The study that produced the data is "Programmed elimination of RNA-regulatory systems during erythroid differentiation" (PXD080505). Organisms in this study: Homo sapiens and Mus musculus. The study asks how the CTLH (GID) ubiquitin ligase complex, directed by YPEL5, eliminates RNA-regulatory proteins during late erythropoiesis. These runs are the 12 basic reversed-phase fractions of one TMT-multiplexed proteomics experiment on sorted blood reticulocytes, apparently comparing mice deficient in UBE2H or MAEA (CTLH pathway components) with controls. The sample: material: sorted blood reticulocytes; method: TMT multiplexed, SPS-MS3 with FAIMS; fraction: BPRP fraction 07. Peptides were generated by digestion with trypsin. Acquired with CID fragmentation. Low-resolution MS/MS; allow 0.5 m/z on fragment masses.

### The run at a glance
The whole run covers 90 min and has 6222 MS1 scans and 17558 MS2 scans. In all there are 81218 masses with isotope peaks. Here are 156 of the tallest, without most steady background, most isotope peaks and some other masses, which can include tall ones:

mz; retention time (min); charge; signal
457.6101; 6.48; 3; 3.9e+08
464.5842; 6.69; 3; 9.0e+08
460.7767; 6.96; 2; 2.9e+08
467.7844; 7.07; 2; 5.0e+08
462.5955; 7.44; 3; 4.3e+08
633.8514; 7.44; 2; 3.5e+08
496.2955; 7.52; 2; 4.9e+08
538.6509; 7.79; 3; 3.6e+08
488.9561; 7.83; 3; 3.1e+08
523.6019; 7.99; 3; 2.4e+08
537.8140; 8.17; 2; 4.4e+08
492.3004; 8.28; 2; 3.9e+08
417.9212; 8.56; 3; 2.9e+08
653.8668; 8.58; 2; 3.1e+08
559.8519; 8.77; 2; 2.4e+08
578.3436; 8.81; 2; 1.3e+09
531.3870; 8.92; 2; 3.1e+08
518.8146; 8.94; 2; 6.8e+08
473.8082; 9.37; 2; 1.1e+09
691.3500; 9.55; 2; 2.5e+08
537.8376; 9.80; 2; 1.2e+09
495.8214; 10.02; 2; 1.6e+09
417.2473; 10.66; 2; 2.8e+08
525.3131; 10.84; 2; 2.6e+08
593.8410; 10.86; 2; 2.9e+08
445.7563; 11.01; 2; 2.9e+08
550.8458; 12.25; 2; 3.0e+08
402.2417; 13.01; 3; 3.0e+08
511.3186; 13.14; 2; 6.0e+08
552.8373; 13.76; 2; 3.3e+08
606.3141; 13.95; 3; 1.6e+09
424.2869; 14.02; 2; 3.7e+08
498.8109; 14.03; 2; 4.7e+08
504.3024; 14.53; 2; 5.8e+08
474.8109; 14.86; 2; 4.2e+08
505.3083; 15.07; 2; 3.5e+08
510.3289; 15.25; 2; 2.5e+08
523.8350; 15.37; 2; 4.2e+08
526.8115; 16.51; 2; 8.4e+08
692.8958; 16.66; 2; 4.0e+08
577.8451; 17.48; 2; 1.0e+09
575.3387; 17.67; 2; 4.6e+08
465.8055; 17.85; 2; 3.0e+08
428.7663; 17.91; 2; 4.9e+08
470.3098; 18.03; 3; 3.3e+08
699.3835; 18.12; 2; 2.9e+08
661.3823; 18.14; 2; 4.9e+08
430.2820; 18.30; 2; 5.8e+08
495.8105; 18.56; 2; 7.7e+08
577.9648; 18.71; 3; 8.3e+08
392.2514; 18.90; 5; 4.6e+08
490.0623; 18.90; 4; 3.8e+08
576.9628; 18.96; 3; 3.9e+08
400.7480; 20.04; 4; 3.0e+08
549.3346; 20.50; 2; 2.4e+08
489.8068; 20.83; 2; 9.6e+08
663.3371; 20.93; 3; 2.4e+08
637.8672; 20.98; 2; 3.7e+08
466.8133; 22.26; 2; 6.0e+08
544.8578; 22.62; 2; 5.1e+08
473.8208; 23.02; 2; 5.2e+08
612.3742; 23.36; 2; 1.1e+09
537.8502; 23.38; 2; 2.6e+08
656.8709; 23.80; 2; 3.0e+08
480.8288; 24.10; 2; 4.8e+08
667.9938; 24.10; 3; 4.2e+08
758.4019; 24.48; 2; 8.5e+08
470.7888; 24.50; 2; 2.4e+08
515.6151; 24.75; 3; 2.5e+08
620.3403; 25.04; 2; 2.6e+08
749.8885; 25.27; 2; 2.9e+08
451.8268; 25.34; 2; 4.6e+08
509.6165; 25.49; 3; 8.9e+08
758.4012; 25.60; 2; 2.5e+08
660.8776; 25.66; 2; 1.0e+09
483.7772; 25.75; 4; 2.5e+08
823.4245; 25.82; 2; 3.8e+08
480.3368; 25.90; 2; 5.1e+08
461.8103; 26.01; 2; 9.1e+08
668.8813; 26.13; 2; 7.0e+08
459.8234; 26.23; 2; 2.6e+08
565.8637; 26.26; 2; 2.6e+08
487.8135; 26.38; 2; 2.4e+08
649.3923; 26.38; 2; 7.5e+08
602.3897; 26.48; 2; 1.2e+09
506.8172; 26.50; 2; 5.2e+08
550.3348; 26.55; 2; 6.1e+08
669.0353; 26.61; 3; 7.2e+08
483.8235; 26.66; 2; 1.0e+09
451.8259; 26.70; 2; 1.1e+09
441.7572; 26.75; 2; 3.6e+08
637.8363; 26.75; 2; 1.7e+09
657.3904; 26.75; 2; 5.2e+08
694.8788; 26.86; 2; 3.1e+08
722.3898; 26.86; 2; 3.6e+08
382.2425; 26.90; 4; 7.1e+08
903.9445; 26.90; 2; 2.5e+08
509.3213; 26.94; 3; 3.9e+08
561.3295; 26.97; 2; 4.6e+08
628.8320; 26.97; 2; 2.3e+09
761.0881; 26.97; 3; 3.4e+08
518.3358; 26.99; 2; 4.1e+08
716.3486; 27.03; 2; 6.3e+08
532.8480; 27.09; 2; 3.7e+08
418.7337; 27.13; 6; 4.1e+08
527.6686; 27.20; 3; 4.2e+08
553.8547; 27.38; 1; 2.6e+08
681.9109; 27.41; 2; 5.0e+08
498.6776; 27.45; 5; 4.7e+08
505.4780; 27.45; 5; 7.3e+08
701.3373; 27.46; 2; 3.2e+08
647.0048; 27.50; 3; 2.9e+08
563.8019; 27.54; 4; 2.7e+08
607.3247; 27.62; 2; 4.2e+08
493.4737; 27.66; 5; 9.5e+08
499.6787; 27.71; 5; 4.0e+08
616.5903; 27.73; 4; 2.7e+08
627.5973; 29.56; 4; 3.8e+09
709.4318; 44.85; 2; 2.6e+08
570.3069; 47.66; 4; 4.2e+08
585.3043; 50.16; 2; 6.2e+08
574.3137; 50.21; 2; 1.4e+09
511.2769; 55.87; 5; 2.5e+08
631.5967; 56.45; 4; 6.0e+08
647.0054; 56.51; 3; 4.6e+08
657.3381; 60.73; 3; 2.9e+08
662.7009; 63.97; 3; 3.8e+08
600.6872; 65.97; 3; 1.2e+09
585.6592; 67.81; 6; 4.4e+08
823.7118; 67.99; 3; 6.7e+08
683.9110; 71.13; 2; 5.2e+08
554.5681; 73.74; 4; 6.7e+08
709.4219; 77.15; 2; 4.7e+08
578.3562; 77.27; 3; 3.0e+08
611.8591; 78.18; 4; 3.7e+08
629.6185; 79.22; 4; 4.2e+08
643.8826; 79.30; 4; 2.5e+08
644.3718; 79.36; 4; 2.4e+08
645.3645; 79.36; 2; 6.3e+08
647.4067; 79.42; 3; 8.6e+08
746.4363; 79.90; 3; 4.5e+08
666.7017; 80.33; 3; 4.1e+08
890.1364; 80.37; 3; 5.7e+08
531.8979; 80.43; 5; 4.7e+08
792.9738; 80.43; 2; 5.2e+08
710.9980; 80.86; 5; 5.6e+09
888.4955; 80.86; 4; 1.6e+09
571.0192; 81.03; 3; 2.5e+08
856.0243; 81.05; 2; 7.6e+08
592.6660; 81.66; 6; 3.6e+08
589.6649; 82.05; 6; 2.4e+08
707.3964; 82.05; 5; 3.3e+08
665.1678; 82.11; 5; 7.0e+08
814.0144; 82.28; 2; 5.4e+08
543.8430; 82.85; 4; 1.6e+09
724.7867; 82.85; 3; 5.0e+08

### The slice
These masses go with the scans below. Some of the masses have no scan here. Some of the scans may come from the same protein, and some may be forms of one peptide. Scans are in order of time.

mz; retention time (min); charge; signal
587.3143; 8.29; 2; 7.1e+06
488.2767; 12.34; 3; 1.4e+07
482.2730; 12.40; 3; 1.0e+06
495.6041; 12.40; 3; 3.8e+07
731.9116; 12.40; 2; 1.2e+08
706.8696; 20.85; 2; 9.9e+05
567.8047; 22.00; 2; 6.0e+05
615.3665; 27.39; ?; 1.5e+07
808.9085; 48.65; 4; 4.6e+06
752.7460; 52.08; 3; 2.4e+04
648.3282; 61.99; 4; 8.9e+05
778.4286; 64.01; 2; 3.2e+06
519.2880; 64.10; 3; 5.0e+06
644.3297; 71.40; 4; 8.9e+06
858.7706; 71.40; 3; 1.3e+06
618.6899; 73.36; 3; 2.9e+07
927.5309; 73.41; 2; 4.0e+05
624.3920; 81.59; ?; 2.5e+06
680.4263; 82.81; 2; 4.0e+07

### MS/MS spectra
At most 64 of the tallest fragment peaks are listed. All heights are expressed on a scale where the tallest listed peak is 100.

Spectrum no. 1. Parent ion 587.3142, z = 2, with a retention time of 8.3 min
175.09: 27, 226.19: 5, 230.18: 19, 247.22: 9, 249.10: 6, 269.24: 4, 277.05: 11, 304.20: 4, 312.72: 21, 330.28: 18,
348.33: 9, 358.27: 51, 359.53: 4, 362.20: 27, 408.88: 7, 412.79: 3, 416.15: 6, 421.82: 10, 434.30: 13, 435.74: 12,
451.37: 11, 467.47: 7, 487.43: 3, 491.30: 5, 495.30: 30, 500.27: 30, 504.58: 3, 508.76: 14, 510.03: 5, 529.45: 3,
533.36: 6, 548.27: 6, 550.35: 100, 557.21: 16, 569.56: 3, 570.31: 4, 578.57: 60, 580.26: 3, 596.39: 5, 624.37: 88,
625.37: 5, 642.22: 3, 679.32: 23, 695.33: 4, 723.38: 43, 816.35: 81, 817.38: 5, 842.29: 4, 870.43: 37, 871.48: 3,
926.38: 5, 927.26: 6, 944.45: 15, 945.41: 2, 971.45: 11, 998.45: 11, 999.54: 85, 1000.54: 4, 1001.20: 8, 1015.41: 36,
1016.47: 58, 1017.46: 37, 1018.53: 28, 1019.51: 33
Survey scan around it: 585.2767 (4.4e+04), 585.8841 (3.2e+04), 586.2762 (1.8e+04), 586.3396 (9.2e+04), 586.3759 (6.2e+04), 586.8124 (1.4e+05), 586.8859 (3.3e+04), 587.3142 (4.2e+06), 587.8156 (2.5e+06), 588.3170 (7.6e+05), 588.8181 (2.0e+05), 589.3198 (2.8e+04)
Peak assignments: 175.09 = y1 | 304.20 = y2 | 451.37 = y3 | 550.35 = y4 | 679.32 = y5 | 816.35 = y6 | 408.88 = y6++ | 358.27 = b1 | 495.30 = b2 | 624.37 = b3 | 723.38 = b4 | 362.20 = b4++ | 870.43 = b5 | 435.74 = b5++ | 999.54 = b6 | 500.27 = b6++ | 434.30 = y3-NH3 | 533.36 = y4-NH3 | 330.28 = a1 | 596.39 = a3 | 578.57 = parent-H2O++ | 625.37 = b3 isotope | 817.38 = y6 isotope | 871.48 = b5 isotope | 1000.54 = b6 isotope
Matches:
1) [TMT6plex]-QHEVFER - 0.99

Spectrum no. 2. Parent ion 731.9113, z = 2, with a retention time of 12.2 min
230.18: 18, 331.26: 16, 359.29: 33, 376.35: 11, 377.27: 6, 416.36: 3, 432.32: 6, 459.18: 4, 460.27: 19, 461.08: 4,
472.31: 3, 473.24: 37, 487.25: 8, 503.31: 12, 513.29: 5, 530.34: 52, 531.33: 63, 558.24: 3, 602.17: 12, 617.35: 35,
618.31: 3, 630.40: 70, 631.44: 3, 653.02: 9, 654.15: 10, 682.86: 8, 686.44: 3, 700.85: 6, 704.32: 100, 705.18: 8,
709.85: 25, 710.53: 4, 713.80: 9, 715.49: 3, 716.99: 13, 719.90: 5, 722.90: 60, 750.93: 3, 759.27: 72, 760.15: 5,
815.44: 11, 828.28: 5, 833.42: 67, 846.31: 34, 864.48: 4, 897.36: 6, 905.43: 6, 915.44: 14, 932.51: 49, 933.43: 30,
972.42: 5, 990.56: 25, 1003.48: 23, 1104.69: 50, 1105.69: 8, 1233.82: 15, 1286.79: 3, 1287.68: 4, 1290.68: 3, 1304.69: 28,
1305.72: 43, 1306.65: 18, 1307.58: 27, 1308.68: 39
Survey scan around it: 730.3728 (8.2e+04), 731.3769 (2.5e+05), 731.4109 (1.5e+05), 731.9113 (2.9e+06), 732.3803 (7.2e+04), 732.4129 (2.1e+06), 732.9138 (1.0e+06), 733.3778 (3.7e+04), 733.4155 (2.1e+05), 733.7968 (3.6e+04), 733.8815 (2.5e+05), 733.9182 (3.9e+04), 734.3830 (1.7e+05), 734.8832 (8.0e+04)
Peak assignments: 376.35 = y1 | 473.24 = y2 | 530.34 = y3 | 617.35 = y4 | 704.32 = y5 | 833.42 = y6 | 932.51 = y7 | 1003.48 = y8 | 1104.69 = y9 | 359.29 = b1 | 460.27 = b2 | 531.33 = b3 | 630.40 = b4 | 759.27 = b5 | 846.31 = b6 | 990.56 = b8 | 686.44 = y5-H2O | 815.44 = y6-H2O | 828.28 = b6-H2O | 972.42 = b8-H2O | 331.26 = a1 | 432.32 = a2 | 503.31 = a3 | 602.17 = a4 | 905.43 = a7 | 915.44 = b7-H2O or y7-NH3 | 722.90 = parent-H2O++ | 461.08 = b2 isotope | 618.31 = y4 isotope | 631.44 = b4 isotope | 705.18 = y5 isotope | 760.15 = b5 isotope | 1105.69 = y9 isotope
Matches:
1) [TMT6plex]-ETAVESSGPK[TMT6plex] - 0.99

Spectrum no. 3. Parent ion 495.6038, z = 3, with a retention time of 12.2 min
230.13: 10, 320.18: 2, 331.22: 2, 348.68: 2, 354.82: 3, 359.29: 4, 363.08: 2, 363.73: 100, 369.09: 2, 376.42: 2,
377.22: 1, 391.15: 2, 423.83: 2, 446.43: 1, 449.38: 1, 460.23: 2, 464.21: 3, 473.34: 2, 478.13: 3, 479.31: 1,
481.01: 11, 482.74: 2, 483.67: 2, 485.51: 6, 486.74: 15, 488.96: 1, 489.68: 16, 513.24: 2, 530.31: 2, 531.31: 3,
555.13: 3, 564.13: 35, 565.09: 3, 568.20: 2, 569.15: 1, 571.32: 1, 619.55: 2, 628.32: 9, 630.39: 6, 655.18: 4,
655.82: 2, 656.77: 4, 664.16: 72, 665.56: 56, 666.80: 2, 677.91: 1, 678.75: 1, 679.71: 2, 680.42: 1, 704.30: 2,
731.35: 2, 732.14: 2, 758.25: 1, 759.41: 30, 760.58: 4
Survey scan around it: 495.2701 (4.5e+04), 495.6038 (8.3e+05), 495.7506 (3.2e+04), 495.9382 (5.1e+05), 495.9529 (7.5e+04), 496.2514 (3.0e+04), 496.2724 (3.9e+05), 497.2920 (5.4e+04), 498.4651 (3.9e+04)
Peak assignments: none made
Matches: not identified

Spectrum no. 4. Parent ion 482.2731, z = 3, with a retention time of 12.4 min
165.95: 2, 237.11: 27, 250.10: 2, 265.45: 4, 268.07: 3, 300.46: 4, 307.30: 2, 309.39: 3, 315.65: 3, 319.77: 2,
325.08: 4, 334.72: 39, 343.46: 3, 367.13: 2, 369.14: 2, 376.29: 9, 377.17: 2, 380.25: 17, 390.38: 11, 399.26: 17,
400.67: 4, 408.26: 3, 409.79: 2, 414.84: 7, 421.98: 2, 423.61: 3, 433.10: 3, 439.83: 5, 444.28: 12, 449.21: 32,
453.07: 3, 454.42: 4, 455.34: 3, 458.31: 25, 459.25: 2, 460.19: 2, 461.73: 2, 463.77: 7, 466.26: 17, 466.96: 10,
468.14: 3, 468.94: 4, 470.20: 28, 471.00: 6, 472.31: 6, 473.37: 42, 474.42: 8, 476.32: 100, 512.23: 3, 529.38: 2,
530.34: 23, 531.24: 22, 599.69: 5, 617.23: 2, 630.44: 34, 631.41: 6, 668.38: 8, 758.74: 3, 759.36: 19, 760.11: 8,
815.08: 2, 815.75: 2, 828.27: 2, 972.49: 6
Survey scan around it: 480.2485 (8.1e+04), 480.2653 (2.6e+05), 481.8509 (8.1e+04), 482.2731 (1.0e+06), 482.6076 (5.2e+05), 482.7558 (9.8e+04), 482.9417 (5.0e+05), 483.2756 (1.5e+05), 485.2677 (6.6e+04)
Against scan 2, this peptide measures about 18.01 Da lighter. Shared peaks include that scan's b2, b4, b5, y1, y2 and y3. Shifted by that mass: that scan's b8 to 972.49.
Peak assignments: 376.29 = y1 | 473.37 = y2 | 237.11 = y2++ | 530.34 = y3 | 408.26 = y6++ | 460.19 = b2 | 630.44 = b4 | 759.36 = b5 | 380.25 = b5++ | 414.84 = b6++ | 972.49 = b8 | 668.38 = y5-H2O | 334.72 = y5-H2O++ | 399.26 = y6-H2O++ | 476.32 = parent-H2O+++ | 377.17 = y1 isotope | 474.42 = y2 isotope | 631.41 = b4 isotope
Matches:
1) [TMT6plex]-ETAVES[Dehydrated]SGPK[TMT6plex] - 0.70
2) [TMT6plex]-ETAVESS[Dehydrated]GPK[TMT6plex] - 0.20

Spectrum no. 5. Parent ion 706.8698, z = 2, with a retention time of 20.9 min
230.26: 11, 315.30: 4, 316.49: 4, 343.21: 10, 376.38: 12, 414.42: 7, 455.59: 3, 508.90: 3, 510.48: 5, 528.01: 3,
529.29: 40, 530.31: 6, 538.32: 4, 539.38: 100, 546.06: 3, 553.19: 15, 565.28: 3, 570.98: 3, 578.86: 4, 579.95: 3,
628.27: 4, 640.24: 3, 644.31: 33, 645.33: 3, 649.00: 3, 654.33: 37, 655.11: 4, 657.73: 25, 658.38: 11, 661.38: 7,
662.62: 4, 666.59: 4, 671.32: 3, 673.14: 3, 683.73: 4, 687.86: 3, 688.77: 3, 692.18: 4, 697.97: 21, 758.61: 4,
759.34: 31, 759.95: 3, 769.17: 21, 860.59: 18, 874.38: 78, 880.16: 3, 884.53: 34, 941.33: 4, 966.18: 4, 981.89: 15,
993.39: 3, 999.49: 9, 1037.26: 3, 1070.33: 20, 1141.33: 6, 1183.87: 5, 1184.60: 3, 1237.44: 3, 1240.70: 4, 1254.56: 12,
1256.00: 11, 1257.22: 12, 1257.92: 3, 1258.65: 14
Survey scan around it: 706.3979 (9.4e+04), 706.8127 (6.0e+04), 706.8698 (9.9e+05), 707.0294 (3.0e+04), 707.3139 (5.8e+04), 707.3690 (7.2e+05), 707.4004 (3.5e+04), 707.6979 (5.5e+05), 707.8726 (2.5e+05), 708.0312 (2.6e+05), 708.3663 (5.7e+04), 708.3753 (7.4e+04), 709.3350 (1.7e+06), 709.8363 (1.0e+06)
Peak assignments: 376.38 = y1 | 539.38 = y2 | 654.33 = y3 | 769.17 = y4 | 884.53 = y5 | 999.49 = y6 | 1070.33 = y7 | 343.21 = b1 | 414.42 = b2 | 529.29 = b3 | 644.31 = b4 | 759.34 = b5 | 874.38 = b6 | 1037.26 = b7 | 315.30 = a1 | 697.97 = parent-H2O++ | 530.31 = b3 isotope | 645.33 = b4 isotope
Matches:
1) [TMT6plex]-LADDDDYK[TMT6plex] - 0.99

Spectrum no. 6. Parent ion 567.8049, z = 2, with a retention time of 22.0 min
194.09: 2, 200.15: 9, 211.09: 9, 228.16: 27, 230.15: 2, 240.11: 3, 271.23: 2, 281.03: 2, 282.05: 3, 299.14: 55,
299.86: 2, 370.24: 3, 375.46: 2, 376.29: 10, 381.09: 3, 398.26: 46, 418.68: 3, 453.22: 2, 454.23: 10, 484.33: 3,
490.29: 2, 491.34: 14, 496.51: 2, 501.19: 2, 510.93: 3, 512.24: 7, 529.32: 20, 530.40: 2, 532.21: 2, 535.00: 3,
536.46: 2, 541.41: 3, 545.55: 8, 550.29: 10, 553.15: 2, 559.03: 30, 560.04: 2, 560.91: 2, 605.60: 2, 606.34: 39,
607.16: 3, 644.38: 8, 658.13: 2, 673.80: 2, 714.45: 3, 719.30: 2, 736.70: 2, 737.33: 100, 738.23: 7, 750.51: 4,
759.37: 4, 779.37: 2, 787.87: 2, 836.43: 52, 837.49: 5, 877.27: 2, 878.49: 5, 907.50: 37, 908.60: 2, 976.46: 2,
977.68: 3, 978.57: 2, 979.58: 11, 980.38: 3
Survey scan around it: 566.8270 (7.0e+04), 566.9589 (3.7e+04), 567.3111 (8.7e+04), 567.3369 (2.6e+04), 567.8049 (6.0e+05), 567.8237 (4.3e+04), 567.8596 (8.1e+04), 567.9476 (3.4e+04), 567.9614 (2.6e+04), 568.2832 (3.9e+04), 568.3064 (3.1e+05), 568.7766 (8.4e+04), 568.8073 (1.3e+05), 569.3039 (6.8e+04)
Peak assignments: 376.29 = y1 | 491.34 = y2 | 606.34 = y3 | 737.33 = y4 | 836.43 = y5 | 907.50 = y6 | 454.23 = y6++ | 510.93 = y7++ | 228.16 = b2 | 299.14 = b3 | 398.26 = b4 | 529.32 = b5 | 644.38 = b6 | 759.37 = b7 | 211.09 = b2-NH3 | 512.24 = b5-NH3 | 200.15 = a2 | 271.23 = a3 | 370.24 = a4 | 559.03 = parent-H2O++ | 530.40 = b5 isotope | 607.16 = y3 isotope | 738.23 = y4 isotope | 837.49 = y5 isotope | 908.60 = y6 isotope
Matches:
1) NLAVMDDK[TMT6plex] - 0.99

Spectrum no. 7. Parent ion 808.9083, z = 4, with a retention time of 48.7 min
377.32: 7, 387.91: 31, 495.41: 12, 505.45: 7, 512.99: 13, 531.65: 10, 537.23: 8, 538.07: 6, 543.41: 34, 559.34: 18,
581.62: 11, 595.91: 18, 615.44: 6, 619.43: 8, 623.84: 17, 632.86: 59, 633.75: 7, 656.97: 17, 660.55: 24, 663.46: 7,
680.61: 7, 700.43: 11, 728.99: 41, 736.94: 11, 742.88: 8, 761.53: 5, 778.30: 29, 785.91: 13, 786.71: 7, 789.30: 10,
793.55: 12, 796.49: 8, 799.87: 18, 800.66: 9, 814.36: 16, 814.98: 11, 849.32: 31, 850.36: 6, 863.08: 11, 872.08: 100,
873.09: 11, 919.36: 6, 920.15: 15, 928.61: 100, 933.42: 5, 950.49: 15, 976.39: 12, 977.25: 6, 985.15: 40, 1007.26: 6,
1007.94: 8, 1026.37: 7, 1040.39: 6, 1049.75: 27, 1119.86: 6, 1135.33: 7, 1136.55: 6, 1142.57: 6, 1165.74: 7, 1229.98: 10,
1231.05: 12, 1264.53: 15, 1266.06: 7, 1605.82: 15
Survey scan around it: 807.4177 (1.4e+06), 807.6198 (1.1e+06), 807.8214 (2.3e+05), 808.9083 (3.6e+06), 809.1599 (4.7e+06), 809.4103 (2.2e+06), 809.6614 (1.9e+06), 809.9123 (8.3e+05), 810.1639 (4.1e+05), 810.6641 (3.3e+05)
Peak assignments: 387.91 = y4++ | 595.91 = y8++ | 660.55 = y9++ | 728.99 = y10++ | 785.91 = y11++ | 814.36 = y12++ | 543.41 = y12+++ | 872.08 = y13++ | 581.62 = y13+++ | 928.61 = y14++ | 619.43 = y14+++ | 985.15 = y15++ | 656.97 = y15+++ | 1049.75 = y16++ | 742.88 = y17+++ | 377.32 = b1 | 663.46 = b4 | 778.30 = b5 | 849.32 = b6 | 950.49 = b7 | 1007.26 = b8 | 1135.33 = b9 | 1264.53 = b10 | 632.86 = b10++ | 1605.82 = b13 | 1165.74 = b20++ | 1229.98 = b21++ | 863.08 = y13-H2O++ | 919.36 = y14-H2O++ | 1040.39 = y16-H2O++ | 933.42 = b7-NH3 | 736.94 = b12-H2O++ or y17-H2O+++ | 850.36 = b6 isotope
Matches:
1) [TMT6plex]-FQSADATGQELLDGNHEASEEIREK[TMT6plex] - 0.99

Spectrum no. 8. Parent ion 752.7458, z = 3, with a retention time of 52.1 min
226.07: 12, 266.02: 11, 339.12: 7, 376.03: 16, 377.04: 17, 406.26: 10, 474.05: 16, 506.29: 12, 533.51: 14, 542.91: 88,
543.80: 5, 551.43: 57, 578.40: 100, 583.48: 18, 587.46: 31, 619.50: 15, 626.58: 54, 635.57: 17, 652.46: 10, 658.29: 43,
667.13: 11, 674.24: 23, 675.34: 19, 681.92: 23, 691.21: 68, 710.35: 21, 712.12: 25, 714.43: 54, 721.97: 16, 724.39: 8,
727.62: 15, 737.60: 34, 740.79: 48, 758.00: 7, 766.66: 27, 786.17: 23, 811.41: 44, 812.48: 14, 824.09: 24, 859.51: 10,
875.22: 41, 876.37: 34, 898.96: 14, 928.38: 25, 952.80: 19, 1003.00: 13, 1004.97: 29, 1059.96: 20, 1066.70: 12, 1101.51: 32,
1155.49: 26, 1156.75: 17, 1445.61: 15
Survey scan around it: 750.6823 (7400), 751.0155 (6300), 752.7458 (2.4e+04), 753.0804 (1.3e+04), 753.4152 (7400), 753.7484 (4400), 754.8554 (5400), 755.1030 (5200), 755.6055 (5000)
Peak assignments: 376.03 = y1 | 1101.51 = y7 | 1445.61 = y11 | 474.05 = b2 | 674.24 = b4 | 406.26 = b5++ | 542.91 = b8++ | 1155.49 = b9 | 578.40 = b9++ | 626.58 = b10++ | 691.21 = b11++ | 875.22 = b14++ | 714.43 = y11-H2O++ | 681.92 = b11-H2O++ | 551.43 = y7++ or y13-H2O+++ | 811.41 = b5 or b13++
Matches:
1) [TMT6plex]-LMISHSADAPQIQQMK[TMT6plex] - 0.99

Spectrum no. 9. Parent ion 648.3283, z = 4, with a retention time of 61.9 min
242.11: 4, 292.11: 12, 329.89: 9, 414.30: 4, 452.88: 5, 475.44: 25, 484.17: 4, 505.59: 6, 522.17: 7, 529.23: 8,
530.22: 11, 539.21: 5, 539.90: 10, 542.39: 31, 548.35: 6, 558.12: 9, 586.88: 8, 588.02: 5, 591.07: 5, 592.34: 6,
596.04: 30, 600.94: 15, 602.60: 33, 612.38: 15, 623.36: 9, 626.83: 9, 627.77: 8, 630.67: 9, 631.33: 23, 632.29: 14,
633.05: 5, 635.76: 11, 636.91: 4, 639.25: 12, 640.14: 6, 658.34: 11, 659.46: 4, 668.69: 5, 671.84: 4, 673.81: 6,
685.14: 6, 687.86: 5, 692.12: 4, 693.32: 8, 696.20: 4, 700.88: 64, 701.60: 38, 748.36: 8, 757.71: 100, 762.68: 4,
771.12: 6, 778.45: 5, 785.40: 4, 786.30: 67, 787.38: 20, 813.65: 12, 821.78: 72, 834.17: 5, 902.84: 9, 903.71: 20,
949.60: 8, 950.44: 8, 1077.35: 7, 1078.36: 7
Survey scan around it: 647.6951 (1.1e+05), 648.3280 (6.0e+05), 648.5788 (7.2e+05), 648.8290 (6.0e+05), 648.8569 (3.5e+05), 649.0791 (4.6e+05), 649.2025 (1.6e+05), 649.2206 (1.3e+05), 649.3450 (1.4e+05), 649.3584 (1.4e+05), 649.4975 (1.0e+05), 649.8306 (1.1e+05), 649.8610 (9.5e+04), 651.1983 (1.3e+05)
Peak assignments: 600.94 = y10++ | 700.88 = y12++ | 757.71 = y13++ | 821.78 = y14++ | 902.84 = y15++ | 602.60 = y15+++ | 414.30 = b2 | 529.23 = b3 | 658.34 = b4 | 329.89 = b4++ | 786.30 = b5 | 949.60 = b6 | 475.44 = b6++ | 596.04 = b8++ | 659.46 = b4 isotope | 787.38 = b5 isotope
Matches:
1) [TMT6plex]-LADEQYQLLSSAHAVEM[Oxidation]FHR - 0.98

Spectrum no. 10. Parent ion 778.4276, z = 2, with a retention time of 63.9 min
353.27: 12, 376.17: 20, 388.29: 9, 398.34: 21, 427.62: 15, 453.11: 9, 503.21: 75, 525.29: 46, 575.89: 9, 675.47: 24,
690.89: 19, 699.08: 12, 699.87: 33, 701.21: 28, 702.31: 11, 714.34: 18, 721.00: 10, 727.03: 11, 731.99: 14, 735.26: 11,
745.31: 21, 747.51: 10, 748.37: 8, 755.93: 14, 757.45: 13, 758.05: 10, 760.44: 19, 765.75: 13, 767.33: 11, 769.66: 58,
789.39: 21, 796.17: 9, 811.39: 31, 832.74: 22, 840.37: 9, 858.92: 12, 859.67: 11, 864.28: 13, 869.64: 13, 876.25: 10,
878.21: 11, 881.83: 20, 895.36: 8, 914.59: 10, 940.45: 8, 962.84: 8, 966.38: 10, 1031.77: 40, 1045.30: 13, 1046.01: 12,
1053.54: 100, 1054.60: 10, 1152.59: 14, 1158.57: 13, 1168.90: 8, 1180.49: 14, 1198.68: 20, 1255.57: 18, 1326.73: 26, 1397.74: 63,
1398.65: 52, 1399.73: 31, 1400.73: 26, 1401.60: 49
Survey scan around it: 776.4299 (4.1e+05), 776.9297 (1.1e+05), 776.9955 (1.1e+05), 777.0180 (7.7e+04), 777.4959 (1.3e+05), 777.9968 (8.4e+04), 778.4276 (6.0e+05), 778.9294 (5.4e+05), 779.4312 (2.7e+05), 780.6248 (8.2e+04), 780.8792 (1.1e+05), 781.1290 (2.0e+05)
Peak assignments: 376.17 = y1 | 675.47 = y3 | 789.39 = y4 | 940.45 = y5 | 1053.54 = y6 | 1255.57 = y8 | 388.29 = b2 | 503.21 = b3 | 767.33 = b5 | 1180.49 = b8 | 864.28 = b6-NH3 | 769.66 = parent-H2O++ | 1054.60 = y6 isotope
Matches:
1) [TMT6plex]-ASDLENWIK[TMT6plex] and a sodium ion in place of a proton (+21.982 Da), position not fixed by the fragments - 0.90

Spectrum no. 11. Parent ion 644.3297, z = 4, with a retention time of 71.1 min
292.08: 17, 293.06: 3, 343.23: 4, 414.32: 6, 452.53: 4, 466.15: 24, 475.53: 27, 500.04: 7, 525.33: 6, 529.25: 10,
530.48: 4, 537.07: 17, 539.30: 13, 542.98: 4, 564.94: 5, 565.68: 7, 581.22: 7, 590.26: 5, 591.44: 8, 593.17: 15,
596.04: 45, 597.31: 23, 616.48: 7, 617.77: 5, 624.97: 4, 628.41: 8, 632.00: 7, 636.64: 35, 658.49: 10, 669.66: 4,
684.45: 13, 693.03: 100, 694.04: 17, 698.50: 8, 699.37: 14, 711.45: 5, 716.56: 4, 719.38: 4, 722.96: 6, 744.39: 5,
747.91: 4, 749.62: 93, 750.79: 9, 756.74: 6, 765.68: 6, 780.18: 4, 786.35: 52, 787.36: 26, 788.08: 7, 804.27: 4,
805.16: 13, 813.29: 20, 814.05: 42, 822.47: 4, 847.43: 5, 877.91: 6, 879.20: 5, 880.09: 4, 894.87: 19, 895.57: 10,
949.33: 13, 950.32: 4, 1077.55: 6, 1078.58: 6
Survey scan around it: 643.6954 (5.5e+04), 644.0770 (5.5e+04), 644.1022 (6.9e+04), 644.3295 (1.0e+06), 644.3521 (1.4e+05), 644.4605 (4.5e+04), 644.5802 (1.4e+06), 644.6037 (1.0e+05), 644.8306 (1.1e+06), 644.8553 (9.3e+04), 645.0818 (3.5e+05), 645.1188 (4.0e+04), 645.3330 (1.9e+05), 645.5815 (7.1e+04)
Compared with scan 9, the neutral mass is about 15.99 Da lighter. Shared peaks include scan 9's b2, b3, b4, b5, b6 and b8++. Shifted by that mass, divided by the ion's charge: that scan's y10++ to 593.17, y12++ to 693.03, y13++ to 749.62, y14++ to 813.29, y15++ to 894.87.
Peak assignments: 590.26 = y4 | 719.38 = y5 | 593.17 = y10++ | 636.64 = y11++ | 693.03 = y12++ | 749.62 = y13++ | 813.29 = y14++ | 894.87 = y15++ | 597.31 = y15+++ | 343.23 = b1 | 414.32 = b2 | 529.25 = b3 | 658.49 = b4 | 786.35 = b5 | 949.33 = b6 | 1077.55 = b7 | 539.30 = b7++ | 596.04 = b8++ | 787.36 = b5 isotope | 950.32 = b6 isotope
Matches:
1) [TMT6plex]-LADEQYQLLSSAHAVEMFHR - 0.99

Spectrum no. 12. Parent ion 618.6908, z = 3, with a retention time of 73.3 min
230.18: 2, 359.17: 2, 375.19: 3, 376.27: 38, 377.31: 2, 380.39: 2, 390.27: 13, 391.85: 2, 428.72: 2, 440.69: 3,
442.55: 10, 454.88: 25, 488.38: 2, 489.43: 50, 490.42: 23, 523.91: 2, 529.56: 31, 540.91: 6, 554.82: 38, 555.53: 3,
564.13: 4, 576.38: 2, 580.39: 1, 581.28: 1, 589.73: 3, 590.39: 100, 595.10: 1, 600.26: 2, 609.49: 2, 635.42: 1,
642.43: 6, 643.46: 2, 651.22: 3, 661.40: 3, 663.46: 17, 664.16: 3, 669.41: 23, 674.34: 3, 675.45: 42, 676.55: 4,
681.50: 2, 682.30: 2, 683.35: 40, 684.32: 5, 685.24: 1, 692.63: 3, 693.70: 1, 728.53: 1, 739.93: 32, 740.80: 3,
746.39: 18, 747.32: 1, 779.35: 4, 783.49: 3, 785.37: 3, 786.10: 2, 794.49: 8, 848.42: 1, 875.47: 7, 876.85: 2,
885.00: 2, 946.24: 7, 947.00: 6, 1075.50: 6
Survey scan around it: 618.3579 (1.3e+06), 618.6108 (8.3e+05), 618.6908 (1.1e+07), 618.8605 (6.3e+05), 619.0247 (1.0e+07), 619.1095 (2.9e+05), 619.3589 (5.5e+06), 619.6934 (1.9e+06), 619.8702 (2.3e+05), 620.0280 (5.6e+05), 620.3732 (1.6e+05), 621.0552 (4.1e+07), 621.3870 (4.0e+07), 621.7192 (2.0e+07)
Peak assignments: 376.27 = y1 | 489.43 = y2 | 675.45 = y3 | 746.39 = y4 | 875.47 = y5 | 1075.50 = y7 | 663.46 = y9++ | 442.55 = y9+++ | 642.43 = b4 | 779.35 = b5 | 390.27 = b5++ | 454.88 = b6++ | 554.82 = b8++ | 590.39 = b9++ | 683.35 = b10++ | 739.93 = b11++ | 674.34 = b10-H2O++ | 529.56 = b3 or y7-H2O++ | 377.31 = y1 isotope | 643.46 = b4 isotope | 676.55 = y3 isotope | 747.32 = y4 isotope
Matches:
1) [TMT6plex]-LADLHEAEAWIK[TMT6plex] - 0.99

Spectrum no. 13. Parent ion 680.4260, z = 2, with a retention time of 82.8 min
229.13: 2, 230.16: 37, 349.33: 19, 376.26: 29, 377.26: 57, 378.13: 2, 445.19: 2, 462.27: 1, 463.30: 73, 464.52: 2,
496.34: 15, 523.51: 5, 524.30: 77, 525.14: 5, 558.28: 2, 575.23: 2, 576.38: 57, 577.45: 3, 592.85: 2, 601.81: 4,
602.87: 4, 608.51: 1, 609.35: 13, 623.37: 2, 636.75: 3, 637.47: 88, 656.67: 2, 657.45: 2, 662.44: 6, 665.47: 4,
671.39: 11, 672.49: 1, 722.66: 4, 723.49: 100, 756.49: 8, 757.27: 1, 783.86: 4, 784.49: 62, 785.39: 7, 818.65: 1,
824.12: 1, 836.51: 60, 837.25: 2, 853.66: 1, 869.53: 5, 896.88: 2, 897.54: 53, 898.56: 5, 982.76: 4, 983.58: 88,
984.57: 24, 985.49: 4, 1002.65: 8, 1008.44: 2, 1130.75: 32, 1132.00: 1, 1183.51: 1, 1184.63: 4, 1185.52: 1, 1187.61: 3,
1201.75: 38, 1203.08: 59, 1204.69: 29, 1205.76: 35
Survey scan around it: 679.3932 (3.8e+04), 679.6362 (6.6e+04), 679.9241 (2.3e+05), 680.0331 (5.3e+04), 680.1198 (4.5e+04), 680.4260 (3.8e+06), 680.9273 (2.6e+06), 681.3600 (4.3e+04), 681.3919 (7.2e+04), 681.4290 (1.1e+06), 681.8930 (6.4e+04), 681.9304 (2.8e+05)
Peak assignments: 376.26 = y1 | 463.30 = y2 | 576.38 = y3 | 723.49 = y4 | 836.51 = y5 | 983.58 = y6 | 377.26 = b1 | 524.30 = b2 | 637.47 = b3 | 784.49 = b4 | 897.54 = b5 | 984.57 = b6 | 349.33 = a1 | 496.34 = a2 | 609.35 = a3 | 756.49 = a4 | 869.53 = a5 | 671.39 = parent-H2O++ | 378.13 = b1 isotope | 525.14 = b2 isotope | 577.45 = y3 isotope | 785.39 = b4 isotope | 898.56 = b5 isotope | 985.49 = b6 isotope
Matches:
1) [TMT6plex]-FFLFLSK[TMT6plex] - 0.99

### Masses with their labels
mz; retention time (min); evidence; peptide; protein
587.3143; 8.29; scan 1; [TMT6plex]-QHEVFER; Spta1
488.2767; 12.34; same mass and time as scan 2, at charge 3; [TMT6plex]-ETAVESSGPK[TMT6plex]; Spta1
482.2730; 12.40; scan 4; [TMT6plex]-ETAVES[Dehydrated]SGPK[TMT6plex] (site uncertain); Spta1
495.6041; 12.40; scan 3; unknown; -
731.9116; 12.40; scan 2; [TMT6plex]-ETAVESSGPK[TMT6plex]; Spta1
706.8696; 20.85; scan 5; [TMT6plex]-LADDDDYK[TMT6plex]; Spta1
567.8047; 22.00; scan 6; NLAVMDDK[TMT6plex]; Spta1
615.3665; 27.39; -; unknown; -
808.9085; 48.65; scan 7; [TMT6plex]-FQSADATGQELLDGNHEASEEIREK[TMT6plex]; Spta1
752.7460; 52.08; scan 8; [TMT6plex]-LMISHSADAPQIQQMK[TMT6plex]; Spta1
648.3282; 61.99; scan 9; [TMT6plex]-LADEQYQLLSSAHAVEM[Oxidation]FHR; Spta1
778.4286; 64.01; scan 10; [TMT6plex]-ASDLENWIK[TMT6plex] with a sodium ion in place of a proton (+21.982 Da); the site is not settled; Spta1
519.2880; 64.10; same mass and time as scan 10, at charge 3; [TMT6plex]-ASDLENWIK[TMT6plex] with a sodium ion in place of a proton (+21.982 Da); the site is not settled; Spta1
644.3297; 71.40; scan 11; [TMT6plex]-LADEQYQLLSSAHAVEMFHR; Spta1
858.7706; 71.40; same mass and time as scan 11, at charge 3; [TMT6plex]-LADEQYQLLSSAHAVEMFHR; Spta1
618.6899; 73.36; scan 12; [TMT6plex]-LADLHEAEAWIK[TMT6plex]; Spta1
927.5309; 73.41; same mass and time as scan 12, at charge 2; [TMT6plex]-LADLHEAEAWIK[TMT6plex]; Spta1
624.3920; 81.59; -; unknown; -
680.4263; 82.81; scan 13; [TMT6plex]-FFLFLSK[TMT6plex]; Spta1

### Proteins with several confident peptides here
- Scans 1, 2, 4, 5, 6, 7, 8, 9, 10, 11, 12 and 13: 10 peptides of Spectrin alpha chain, erythrocytic 1 (Spta1, P08032). These scans cover residues 6-15, 310-317, 328-343, 424-448, 602-609, 903-914, 1169-1188, 1222-1228 and 1289-1304 of its 2415 residues.